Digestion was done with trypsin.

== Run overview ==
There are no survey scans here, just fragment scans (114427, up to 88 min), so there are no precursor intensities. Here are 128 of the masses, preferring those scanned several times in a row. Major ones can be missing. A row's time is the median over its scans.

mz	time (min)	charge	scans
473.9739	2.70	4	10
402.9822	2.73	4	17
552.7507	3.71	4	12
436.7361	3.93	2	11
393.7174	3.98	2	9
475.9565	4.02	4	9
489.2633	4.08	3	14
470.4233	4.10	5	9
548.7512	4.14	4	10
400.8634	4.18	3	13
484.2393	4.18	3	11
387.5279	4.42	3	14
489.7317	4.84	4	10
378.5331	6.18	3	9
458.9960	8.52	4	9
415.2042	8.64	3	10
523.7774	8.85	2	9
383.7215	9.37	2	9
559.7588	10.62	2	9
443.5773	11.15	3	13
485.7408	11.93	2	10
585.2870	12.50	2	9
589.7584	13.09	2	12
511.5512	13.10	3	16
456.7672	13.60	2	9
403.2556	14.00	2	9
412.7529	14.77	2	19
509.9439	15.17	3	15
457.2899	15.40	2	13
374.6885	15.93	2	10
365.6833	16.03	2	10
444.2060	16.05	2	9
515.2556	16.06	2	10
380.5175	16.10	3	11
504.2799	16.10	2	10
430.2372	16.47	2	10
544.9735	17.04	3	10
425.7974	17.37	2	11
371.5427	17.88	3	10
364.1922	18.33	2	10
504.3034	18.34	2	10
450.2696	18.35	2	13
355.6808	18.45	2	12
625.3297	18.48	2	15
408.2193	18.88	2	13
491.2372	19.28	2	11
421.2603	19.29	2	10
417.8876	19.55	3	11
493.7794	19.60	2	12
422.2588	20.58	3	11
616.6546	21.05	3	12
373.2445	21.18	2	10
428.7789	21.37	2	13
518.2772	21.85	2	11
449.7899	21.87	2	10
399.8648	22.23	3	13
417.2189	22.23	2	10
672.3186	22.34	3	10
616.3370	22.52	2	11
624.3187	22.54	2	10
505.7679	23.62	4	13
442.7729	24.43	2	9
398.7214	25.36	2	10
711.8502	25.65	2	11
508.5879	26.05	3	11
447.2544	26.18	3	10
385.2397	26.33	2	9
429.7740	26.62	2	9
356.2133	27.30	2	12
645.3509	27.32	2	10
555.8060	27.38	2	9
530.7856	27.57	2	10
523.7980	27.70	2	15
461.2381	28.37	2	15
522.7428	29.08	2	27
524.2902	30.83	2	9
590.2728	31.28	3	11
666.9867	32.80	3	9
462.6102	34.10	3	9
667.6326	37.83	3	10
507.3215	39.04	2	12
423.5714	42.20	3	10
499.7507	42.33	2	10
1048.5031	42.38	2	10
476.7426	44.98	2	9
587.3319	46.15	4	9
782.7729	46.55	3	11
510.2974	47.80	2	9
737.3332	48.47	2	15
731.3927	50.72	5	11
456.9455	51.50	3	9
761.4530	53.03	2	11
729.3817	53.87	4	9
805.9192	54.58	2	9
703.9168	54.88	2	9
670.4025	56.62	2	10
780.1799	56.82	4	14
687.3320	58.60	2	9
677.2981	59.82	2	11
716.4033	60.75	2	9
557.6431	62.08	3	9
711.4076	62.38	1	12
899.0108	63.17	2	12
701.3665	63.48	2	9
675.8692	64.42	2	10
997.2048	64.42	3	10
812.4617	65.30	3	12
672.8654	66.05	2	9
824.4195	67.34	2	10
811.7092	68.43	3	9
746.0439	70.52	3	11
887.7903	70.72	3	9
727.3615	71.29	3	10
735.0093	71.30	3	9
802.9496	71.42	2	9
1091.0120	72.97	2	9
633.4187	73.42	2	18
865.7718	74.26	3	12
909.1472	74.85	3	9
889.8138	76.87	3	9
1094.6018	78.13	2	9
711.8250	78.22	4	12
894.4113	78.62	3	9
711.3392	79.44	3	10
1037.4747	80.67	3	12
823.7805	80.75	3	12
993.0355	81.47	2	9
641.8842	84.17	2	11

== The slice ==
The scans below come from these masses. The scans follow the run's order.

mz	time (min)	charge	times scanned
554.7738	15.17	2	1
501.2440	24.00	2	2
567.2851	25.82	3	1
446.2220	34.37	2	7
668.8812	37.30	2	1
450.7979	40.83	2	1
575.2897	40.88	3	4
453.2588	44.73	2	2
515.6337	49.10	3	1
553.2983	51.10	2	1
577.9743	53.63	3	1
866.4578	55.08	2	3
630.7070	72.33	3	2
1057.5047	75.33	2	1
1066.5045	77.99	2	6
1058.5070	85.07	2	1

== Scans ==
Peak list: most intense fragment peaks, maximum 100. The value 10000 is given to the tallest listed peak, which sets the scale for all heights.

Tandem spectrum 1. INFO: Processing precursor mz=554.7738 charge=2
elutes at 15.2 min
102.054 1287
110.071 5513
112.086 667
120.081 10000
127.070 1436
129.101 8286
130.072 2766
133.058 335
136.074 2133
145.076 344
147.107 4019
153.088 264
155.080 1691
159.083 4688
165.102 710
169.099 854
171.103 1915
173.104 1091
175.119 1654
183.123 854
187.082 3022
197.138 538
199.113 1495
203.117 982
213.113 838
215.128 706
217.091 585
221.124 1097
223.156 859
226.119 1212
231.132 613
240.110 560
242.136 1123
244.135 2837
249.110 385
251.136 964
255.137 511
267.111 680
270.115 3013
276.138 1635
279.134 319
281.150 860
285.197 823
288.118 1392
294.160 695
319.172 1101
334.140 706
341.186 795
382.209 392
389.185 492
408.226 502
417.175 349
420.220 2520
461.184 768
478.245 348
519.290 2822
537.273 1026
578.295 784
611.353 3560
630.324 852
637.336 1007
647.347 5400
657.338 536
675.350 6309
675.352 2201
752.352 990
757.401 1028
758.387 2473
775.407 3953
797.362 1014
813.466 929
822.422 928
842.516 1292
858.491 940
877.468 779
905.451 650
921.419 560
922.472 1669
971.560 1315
Annotated peaks: 112.086 -> imm(R-NH3); 120.081 -> imm(F); 175.119 -> y1; 319.172 -> y3; 334.140 -> b3; 420.220 -> y4; 519.290 -> y5; 630.324 -> y6-NH3; 647.347 -> y6; 757.401 -> y7-H2O; 775.407 -> y7; 905.451 -> y8-NH3; 922.472 -> y8
Proposed sequence: DAFQQVTGSR 0.99

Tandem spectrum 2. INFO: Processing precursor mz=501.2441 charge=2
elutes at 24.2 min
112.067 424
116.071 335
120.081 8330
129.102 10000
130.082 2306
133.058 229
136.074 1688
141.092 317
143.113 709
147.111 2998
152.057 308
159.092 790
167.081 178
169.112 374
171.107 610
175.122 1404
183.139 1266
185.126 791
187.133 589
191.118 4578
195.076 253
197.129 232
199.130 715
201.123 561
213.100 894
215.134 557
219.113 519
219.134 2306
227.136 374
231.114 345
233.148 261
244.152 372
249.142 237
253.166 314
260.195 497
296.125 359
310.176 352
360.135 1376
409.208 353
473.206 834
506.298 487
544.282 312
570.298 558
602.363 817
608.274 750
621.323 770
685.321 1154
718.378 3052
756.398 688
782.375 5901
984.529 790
Annotated peaks: 120.081 -> imm(F); 129.102 -> y1-H2O; 136.074 -> imm(Y); 147.111 -> y1; 191.118 -> a2; 219.113 -> b2; 310.176 -> y2; 473.206 -> int(PDM[+15.9949]L); 506.298 -> y4-CH4SO; 570.298 -> y4; 621.323 -> y5-CH4SO; 685.321 -> y5; 718.378 -> y6-CH4SO; 782.375 -> y6
Proposed sequence: AFPDM[+15.9949]LYK as its M+1 isotope 0.99

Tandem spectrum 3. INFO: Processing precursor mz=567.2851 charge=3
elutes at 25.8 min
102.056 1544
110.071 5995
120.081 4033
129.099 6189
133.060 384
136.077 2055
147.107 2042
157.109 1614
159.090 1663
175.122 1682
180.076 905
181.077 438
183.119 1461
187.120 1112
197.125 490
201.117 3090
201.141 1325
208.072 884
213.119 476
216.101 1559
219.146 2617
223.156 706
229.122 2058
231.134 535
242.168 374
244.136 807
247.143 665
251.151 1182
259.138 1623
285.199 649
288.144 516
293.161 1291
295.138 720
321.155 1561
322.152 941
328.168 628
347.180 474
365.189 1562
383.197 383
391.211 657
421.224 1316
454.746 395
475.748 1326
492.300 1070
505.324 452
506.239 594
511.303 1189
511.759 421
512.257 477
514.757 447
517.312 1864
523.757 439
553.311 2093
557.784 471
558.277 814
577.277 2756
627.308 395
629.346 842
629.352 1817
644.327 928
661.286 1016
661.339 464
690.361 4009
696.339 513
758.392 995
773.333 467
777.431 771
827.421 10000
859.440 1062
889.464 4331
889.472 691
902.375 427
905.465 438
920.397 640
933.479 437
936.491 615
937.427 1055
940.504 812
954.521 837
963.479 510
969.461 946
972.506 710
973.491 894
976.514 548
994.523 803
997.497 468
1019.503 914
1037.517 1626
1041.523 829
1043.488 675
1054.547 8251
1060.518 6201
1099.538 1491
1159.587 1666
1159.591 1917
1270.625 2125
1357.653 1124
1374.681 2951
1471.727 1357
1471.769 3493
Annotated peaks: 102.056 -> imm(E); 110.071 -> imm(H); 120.081 -> imm(F); 157.109 -> y1-H2O; 175.122 -> y1; 229.122 -> b2; 421.224 -> y7-H2O++; 492.300 -> y4; 629.352 -> y5; 644.327 -> y11++; 758.392 -> y6; 859.440 -> y7; 973.491 -> y8; 1043.488 -> y9-NH3; 1060.518 -> y9; 1159.587 -> y10; 1270.625 -> y11-NH3; 1357.653 -> y12-NH3; 1374.681 -> y12; 1471.727 -> y13
Proposed sequence: IDPSQVSNTEHAVFR 0.99

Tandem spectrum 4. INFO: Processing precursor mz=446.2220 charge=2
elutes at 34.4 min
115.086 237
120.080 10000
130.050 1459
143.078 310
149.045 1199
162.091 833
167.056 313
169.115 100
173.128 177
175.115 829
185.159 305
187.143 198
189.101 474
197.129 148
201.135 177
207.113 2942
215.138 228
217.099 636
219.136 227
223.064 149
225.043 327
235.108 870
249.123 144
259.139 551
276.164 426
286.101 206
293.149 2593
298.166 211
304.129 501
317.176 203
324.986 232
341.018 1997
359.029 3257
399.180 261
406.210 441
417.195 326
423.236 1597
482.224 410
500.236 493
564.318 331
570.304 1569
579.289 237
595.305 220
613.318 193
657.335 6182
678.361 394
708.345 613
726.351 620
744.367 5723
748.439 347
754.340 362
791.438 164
Annotated peaks: 120.080 -> imm(F); 207.113 -> a2; 217.099 -> b2-H2O; 235.108 -> b2; 249.123 -> int(FT); 259.139 -> y2-NH3; 276.164 -> y2; 304.129 -> b3-H2O; 406.210 -> y3-NH3; 423.236 -> y3; 570.304 -> y4; 657.335 -> y5; 726.351 -> y6-H2O; 744.367 -> y6
Proposed sequence: FSSFFTR 0.99

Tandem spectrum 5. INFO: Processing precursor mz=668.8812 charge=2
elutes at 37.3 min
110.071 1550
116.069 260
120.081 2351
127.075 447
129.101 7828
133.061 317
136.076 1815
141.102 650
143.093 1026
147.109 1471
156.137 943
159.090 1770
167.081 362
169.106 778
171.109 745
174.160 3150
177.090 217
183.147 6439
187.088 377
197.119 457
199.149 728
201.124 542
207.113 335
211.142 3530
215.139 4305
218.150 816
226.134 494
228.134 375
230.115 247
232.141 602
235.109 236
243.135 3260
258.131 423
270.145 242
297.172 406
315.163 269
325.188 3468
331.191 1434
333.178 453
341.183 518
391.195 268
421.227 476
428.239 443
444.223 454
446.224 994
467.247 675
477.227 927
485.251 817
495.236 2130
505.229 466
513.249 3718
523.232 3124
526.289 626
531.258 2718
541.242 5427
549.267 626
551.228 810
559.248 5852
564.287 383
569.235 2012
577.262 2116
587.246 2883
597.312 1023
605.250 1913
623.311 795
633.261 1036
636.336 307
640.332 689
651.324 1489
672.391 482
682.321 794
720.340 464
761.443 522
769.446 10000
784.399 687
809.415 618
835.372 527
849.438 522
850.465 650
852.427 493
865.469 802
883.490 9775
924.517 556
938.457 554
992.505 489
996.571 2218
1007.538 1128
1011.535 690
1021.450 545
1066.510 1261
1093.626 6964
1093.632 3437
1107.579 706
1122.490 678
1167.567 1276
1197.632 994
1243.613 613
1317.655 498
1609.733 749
Annotated peaks: 129.101 -> y1-H2O; 215.139 -> a2; 243.135 -> b2; 325.188 -> int(PIN); 446.224 -> y4; 526.289 -> int(PIIDS); 672.391 -> y6; 769.446 -> y7; 865.469 -> y8-H2O; 883.490 -> y8; 996.571 -> y9; 1093.626 -> y10
Proposed sequence: IEPINPIIDSPK as its M+1 isotope 0.99

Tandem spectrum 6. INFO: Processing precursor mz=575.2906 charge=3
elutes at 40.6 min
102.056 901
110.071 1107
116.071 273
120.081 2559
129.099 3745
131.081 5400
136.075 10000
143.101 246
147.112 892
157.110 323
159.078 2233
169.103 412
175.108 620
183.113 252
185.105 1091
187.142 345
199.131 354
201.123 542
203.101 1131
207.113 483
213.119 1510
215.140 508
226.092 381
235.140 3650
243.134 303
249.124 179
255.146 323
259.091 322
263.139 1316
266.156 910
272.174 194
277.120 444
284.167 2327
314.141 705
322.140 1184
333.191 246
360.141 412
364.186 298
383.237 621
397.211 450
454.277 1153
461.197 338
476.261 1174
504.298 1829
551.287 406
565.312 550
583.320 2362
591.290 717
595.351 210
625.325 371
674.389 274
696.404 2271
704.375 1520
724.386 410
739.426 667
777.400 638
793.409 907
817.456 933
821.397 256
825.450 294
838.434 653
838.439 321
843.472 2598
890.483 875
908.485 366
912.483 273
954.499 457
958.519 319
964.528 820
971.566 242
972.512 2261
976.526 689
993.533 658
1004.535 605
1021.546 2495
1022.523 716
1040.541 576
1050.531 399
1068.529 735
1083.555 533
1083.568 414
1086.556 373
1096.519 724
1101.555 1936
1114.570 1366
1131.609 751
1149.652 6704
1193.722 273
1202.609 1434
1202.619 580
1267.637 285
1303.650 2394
Annotated peaks: 102.056 -> imm(E); 110.071 -> imm(H); 120.081 -> imm(F); 131.081 -> a2; 136.075 -> imm(Y); 147.112 -> y1; 159.078 -> b2; 175.108 -> int(TT-CO); 183.113 -> int(VT-H2O); 201.123 -> int(VT); 203.101 -> int(TT); 215.140 -> int(IE-CO); 243.134 -> int(IE); 249.124 -> int(EF-CO); 259.091 -> int(EE); 263.139 -> int(YV); 277.120 -> int(EF); 284.167 -> y2; 322.140 -> b3; 360.141 -> int(TEE); 364.186 -> int(YVT); 383.237 -> y3; 454.277 -> y4; 551.287 -> y9++; 565.312 -> y5-H2O; 583.320 -> y5; 696.404 -> y6; 825.450 -> y7-H2O; 843.472 -> y7; 954.499 -> y8-H2O; 972.512 -> y8; 1083.555 -> y9-H2O; 1101.555 -> y9; 1202.609 -> y10; 1303.650 -> y11
Proposed sequence: SAYVTTEEFIEAVHK 0.99

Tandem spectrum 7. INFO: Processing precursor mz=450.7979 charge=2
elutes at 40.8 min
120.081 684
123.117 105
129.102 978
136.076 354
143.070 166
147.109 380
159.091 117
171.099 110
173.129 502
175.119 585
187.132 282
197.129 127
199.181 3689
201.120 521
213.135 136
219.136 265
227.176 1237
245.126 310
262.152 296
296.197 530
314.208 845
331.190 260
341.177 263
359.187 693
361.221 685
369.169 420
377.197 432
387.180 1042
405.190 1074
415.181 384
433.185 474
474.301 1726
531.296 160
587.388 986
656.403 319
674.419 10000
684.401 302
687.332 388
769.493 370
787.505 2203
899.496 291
Annotated peaks: 175.119 -> y1; 199.181 -> a2; 227.176 -> b2; 245.126 -> y2-NH3; 262.152 -> y2; 296.197 -> b3-H2O; 314.208 -> b3; 361.221 -> y3; 474.301 -> y4; 587.388 -> y5; 656.403 -> y6-H2O; 674.419 -> y6; 769.493 -> y7-H2O; 787.505 -> y7
Proposed sequence: ILSILVSR 0.99

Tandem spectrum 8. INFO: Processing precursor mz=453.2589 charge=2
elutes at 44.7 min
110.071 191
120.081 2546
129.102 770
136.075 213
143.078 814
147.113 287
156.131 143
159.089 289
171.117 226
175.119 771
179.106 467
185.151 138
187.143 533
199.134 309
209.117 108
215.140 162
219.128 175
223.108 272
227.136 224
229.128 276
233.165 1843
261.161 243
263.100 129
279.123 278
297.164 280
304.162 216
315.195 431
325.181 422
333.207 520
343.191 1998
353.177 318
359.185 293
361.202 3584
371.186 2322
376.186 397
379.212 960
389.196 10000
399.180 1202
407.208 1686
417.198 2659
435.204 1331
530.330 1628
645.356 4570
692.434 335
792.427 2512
Annotated peaks: 120.081 -> imm(F); 175.119 -> y1; 233.165 -> a2; 261.161 -> b2; 304.162 -> y2; 376.186 -> b3; 530.330 -> y4; 645.356 -> y5; 792.427 -> y6
Proposed sequence: LFDILER 0.40 / LFDLIER 0.40

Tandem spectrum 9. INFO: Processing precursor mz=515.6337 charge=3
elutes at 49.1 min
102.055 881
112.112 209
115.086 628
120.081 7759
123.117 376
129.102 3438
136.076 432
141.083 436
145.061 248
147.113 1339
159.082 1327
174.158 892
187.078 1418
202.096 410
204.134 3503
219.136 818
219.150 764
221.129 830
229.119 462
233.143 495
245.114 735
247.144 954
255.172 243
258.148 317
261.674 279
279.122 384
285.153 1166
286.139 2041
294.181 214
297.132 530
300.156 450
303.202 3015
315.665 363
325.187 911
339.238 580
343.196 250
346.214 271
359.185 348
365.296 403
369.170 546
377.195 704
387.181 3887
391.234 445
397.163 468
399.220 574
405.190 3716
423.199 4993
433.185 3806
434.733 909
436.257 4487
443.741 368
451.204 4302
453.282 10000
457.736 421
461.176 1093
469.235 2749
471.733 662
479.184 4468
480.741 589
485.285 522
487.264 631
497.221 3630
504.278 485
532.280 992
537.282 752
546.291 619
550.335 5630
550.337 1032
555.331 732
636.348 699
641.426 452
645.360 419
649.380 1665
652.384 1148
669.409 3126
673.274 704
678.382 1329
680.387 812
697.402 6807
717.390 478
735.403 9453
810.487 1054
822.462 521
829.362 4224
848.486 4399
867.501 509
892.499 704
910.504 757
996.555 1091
Annotated peaks: 102.055 -> imm(E); 120.081 -> imm(F); 129.102 -> y1-H2O; 147.113 -> y1; 204.134 -> y2; 219.150 -> int(VF-CO); 229.119 -> int(EV); 247.144 -> int(VF); 286.139 -> int(GEV); 300.156 -> int(LGE); 303.202 -> y3; 325.187 -> int(PLN); 339.238 -> b3; 346.214 -> int(VFV); 399.220 -> int(LGEV); 436.257 -> b4-NH3; 453.282 -> b4; 550.335 -> b5; 669.409 -> a6; 678.382 -> y6; 697.402 -> b6; 717.390 -> y7-H2O; 735.403 -> y7; 810.487 -> b7; 848.486 -> y8; 867.501 -> b8; 996.555 -> b9
Proposed sequence: KPLNPFLGEVFVGK 0.99

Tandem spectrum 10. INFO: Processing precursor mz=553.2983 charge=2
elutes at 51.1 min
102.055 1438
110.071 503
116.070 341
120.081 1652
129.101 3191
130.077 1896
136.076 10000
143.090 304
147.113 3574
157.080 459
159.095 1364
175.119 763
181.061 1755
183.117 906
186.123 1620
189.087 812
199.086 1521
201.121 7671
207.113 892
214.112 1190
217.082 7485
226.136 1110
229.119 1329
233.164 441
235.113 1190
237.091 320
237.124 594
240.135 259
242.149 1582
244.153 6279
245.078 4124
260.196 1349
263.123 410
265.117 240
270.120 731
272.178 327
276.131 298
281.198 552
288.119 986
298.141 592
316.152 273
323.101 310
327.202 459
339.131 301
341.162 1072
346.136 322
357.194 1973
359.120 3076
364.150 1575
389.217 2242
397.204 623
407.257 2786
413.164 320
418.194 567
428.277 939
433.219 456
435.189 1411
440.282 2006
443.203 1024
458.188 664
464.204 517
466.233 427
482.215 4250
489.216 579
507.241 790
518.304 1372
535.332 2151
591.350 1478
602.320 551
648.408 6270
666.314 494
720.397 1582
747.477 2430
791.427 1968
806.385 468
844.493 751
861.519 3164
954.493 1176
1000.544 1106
Annotated peaks: 102.055 -> imm(E); 120.081 -> imm(F); 129.101 -> y1-H2O; 147.113 -> y1; 217.082 -> a2; 245.078 -> b2; 260.196 -> y2; 327.202 -> int(NVL); 359.120 -> b3; 389.217 -> int(LQF); 458.188 -> b4; 648.408 -> y5; 747.477 -> y6; 844.493 -> y7-NH3; 861.519 -> y7
Proposed sequence: DENVLQFIK 0.99

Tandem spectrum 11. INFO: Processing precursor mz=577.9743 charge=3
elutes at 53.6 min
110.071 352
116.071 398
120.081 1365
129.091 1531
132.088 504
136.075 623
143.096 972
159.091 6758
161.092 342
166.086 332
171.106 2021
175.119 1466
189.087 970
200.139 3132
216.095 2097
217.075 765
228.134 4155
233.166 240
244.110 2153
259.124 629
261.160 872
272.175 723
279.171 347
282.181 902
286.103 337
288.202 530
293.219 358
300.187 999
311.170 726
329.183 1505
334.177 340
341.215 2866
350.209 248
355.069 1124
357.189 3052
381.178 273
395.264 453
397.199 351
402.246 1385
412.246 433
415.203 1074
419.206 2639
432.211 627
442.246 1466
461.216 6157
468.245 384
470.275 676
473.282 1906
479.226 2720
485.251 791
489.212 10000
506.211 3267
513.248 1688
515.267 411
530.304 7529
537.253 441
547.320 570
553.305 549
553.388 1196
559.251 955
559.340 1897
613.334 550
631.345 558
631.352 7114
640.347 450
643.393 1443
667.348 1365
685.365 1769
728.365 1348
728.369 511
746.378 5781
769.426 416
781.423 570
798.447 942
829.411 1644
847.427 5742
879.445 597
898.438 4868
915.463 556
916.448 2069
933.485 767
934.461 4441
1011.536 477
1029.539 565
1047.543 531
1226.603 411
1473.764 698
Annotated peaks: 159.091 -> imm(W); 161.092 -> int(ST-CO); 175.119 -> y1; 189.087 -> int(ST); 200.139 -> int(NL-CO); 228.134 -> int(NL); 288.202 -> y2; 311.170 -> int(LTN-H2O); 329.183 -> int(LTN); 357.189 -> b3; 402.246 -> y3; 470.275 -> b4; 473.282 -> y4; 515.267 -> y10-H2O++; 530.304 -> y5; 631.352 -> y6; 667.348 -> b6-H2O; 685.365 -> b6; 728.369 -> y7-H2O; 746.378 -> y7; 781.423 -> b7-NH3; 798.447 -> b7; 829.411 -> y8-H2O; 847.427 -> y8; 916.448 -> y9-H2O; 934.461 -> y9; 1029.539 -> y10-H2O; 1047.543 -> y10
Proposed sequence: LGWLTNLSTDTGANLR 0.99

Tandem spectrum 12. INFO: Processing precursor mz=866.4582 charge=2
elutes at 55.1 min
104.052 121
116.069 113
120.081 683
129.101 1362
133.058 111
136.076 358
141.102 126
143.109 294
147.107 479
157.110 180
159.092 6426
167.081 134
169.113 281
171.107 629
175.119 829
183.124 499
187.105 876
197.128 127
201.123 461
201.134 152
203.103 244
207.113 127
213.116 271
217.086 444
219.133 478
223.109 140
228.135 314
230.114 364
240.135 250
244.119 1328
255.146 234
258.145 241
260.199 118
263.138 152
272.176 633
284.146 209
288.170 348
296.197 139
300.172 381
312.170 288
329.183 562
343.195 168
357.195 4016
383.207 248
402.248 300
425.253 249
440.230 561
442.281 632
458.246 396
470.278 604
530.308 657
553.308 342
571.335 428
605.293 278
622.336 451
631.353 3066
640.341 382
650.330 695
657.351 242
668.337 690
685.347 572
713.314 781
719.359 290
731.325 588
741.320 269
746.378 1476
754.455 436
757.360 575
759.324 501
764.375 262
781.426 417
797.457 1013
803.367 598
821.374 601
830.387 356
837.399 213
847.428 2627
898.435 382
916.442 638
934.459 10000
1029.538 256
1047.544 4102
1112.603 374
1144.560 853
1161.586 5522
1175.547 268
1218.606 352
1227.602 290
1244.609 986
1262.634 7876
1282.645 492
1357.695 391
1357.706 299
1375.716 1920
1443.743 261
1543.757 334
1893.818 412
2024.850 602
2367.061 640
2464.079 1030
Same neutral mass as scan 11, in a different charge state. Recurring here: scan 11's y1, y3, y5, y6, y7, y8, y9 and y10.
Annotated peaks: 157.110 -> y1-H2O; 159.092 -> imm(W); 175.119 -> y1; 201.123 -> int(LS); 228.135 -> int(NL); 230.114 -> int(TGA); 272.176 -> int(WL-CO); 300.172 -> int(WL); 329.183 -> int(LTN); 357.195 -> b3; 402.248 -> y3; 442.281 -> a4; 470.278 -> b4; 530.308 -> y5; 553.308 -> b5-H2O; 631.353 -> y6; 668.337 -> b6-NH3; 746.378 -> y7; 781.426 -> b7-NH3; 847.428 -> y8; 916.442 -> y9-H2O; 934.459 -> y9; 1029.538 -> y10-H2O; 1047.544 -> y10; 1144.560 -> y11-NH3; 1161.586 -> y11; 1262.634 -> y12; 1357.706 -> y13-H2O; 1375.716 -> y13
Proposed sequence: LGWLTNLSTDTGANLR 0.99

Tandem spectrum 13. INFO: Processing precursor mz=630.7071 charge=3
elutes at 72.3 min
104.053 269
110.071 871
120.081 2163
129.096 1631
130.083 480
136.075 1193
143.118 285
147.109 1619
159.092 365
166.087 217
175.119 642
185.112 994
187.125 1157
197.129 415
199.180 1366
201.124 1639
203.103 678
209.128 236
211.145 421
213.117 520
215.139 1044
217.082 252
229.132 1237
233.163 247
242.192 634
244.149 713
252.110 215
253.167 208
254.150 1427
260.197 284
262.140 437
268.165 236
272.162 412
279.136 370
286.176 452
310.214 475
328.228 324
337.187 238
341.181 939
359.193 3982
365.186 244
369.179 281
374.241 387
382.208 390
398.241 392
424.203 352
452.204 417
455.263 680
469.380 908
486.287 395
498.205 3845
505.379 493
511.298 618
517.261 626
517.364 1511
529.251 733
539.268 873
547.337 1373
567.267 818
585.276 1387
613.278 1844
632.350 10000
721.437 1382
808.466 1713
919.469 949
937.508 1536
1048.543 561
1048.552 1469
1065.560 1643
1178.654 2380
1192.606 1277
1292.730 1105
Annotated peaks: 110.071 -> imm(H); 201.124 -> b2; 254.150 -> b3-H2O; 260.197 -> y2; 268.165 -> int(ALT-H2O); 272.162 -> b3; 286.176 -> int(ALT); 374.241 -> y3; 486.287 -> b5; 511.298 -> y4; 721.437 -> y6; 808.466 -> y7; 937.508 -> y8; 1048.543 -> y9-NH3; 1065.560 -> y9; 1178.654 -> y10
Proposed sequence: ISALTLLLQESPLHNIK 0.99

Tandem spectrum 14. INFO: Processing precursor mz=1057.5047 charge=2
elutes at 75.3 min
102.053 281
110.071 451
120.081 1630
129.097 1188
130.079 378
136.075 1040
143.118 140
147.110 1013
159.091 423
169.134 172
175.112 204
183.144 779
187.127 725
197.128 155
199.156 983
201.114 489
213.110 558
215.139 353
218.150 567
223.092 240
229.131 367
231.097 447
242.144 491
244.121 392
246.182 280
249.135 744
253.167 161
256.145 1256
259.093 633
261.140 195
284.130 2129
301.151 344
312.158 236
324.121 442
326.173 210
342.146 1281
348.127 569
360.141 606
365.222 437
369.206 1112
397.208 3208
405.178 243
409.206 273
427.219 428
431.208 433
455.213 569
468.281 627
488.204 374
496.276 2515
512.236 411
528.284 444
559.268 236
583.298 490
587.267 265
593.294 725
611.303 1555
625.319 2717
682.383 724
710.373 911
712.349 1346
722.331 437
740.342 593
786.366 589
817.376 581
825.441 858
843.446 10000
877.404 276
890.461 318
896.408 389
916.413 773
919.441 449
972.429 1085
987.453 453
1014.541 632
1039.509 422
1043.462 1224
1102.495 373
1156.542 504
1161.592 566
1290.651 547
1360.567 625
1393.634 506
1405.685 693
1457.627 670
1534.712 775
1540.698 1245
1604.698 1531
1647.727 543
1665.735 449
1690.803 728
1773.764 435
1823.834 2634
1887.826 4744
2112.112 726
Annotated peaks: 102.053 -> imm(E); 120.081 -> imm(F); 136.075 -> imm(Y); 147.110 -> y1; 159.091 -> imm(W); 218.150 -> y2; 365.222 -> y3; 431.208 -> int(PWF); 528.284 -> y4; 786.366 -> y6; 972.429 -> y8; 1043.462 -> y9; 1156.542 -> y10; 1393.634 -> y13-CH4SO; 1457.627 -> y13; 1540.698 -> y14-CH4SO; 1604.698 -> y14; 1773.764 -> y15-NH3; 1823.834 -> y16-CH4SO; 1887.826 -> y16
Proposed sequence: LLPWFD[-18.0106]GM[+15.9949]LAADEEYFAK 0.85

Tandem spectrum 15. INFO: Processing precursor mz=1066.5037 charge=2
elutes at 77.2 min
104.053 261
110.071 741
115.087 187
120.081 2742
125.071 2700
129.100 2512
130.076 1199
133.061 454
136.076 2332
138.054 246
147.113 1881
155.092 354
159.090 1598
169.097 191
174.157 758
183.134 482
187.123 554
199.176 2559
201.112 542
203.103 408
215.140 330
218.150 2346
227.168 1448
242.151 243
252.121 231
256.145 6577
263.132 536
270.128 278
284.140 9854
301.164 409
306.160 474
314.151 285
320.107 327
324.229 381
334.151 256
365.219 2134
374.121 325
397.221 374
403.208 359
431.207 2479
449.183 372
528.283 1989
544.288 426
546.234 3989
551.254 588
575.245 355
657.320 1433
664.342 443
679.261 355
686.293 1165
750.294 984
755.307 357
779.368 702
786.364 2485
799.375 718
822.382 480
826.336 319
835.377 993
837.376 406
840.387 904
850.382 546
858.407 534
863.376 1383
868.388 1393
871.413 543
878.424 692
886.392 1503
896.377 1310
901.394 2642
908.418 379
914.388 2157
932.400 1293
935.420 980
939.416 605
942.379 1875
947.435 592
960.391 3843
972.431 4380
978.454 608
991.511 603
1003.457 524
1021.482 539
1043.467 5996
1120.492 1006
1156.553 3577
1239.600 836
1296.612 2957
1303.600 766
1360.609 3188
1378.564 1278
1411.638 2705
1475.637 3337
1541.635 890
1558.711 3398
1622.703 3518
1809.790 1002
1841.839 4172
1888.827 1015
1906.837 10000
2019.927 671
Relative to scan 14, this peptide measures about 18.00 Da heavier. Shared peaks include scan 14's y1, y2, y3, y4, y6, y8, y9 and y10. Shifted by that mass: that scan's y13 to 1475.637, y14 to 1622.703.
Annotated peaks: 104.053 -> imm(M); 120.081 -> imm(F); 136.076 -> imm(Y); 147.113 -> y1; 159.090 -> imm(W); 218.150 -> y2; 324.229 -> b3; 365.219 -> y3; 374.121 -> int(DEE); 397.221 -> int(LPW); 431.207 -> int(PWF); 449.183 -> int(WFD); 528.283 -> y4; 546.234 -> int(PWFD); 657.320 -> y5; 750.294 -> int(PWFDGM[+15.9949]); 786.364 -> y6; 896.377 -> y15-NH3++; 901.394 -> y7; 972.431 -> y8; 1043.467 -> y9; 1156.553 -> y10; 1296.612 -> y12-CH4SO; 1303.600 -> y11; 1360.609 -> y12; 1411.638 -> y13-CH4SO; 1475.637 -> y13; 1558.711 -> y14-CH4SO; 1622.703 -> y14; 1841.839 -> y16-CH4SO; 1888.827 -> y16-NH3
Proposed sequence: LLPWFDGM[+15.9949]LAADEEYFAK 0.99

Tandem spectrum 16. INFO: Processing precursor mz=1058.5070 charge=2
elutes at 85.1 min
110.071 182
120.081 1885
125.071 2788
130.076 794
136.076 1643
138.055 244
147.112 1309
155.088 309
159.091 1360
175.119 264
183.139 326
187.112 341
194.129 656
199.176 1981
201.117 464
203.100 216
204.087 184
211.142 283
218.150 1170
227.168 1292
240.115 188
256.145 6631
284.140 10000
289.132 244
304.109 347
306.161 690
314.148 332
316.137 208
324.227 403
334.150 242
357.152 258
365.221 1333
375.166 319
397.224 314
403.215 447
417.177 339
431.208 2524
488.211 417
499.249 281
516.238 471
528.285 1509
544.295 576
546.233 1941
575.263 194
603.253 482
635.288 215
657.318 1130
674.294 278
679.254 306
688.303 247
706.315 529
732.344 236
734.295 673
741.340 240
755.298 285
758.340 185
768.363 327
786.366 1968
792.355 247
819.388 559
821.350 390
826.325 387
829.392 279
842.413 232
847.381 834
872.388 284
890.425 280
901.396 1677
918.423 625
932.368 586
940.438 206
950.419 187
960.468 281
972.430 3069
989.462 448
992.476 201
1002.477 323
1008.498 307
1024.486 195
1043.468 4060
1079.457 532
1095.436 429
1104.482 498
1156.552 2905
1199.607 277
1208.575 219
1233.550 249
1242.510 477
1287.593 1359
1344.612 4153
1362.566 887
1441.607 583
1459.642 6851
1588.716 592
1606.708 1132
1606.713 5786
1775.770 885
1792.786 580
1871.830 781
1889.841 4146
Against scan 15, the neutral mass is about 15.99 Da lighter. Shared peaks include scan 15's y3, y4, y5, y6, y7, y8, y9 and y10. Shifted by that mass: that scan's y11 to 1287.593, y12 to 1344.612, y13 to 1459.642, y14 to 1606.708.
Annotated peaks: 120.081 -> imm(F); 136.076 -> imm(Y); 147.112 -> y1; 159.091 -> imm(W); 211.142 -> int(LP); 218.150 -> y2; 256.145 -> int(PW-CO); 284.140 -> int(PW); 324.227 -> b3; 365.221 -> y3; 397.224 -> int(LPW); 417.177 -> int(DGML); 431.208 -> int(PWF); 528.285 -> y4; 544.295 -> int(LPWF); 546.233 -> int(PWFD); 603.253 -> int(PWFDG); 657.318 -> y5; 734.295 -> int(PWFDGM); 768.363 -> y6-H2O; 786.366 -> y6; 901.396 -> y7; 960.468 -> b8; 972.430 -> y8; 1043.468 -> y9; 1156.552 -> y10; 1287.593 -> y11; 1344.612 -> y12; 1459.642 -> y13; 1606.708 -> y14; 1775.770 -> y15-NH3; 1792.786 -> y15; 1871.830 -> y16-H2O; 1889.841 -> y16
Proposed sequence: LLPWFDGMLAADEEYFAK 0.99

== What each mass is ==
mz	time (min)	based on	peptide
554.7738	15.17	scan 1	DAFQQVTGSR
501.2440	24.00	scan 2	AFPDM[+15.9949]LYK as its M+1 isotope
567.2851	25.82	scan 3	IDPSQVSNTEHAVFR
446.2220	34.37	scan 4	FSSFFTR
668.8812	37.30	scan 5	IEPINPIIDSPK as its M+1 isotope
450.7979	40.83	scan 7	ILSILVSR
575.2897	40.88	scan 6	SAYVTTEEFIEAVHK
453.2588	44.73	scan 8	LFDILER (only a guess)
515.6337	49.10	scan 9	KPLNPFLGEVFVGK
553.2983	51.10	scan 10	DENVLQFIK
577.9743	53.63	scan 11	LGWLTNLSTDTGANLR
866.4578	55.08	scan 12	LGWLTNLSTDTGANLR
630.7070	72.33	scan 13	ISALTLLLQESPLHNIK
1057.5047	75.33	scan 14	LLPWFD[-18.0106]GM[+15.9949]LAADEEYFAK
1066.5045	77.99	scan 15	LLPWFDGM[+15.9949]LAADEEYFAK
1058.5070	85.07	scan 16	LLPWFDGMLAADEEYFAK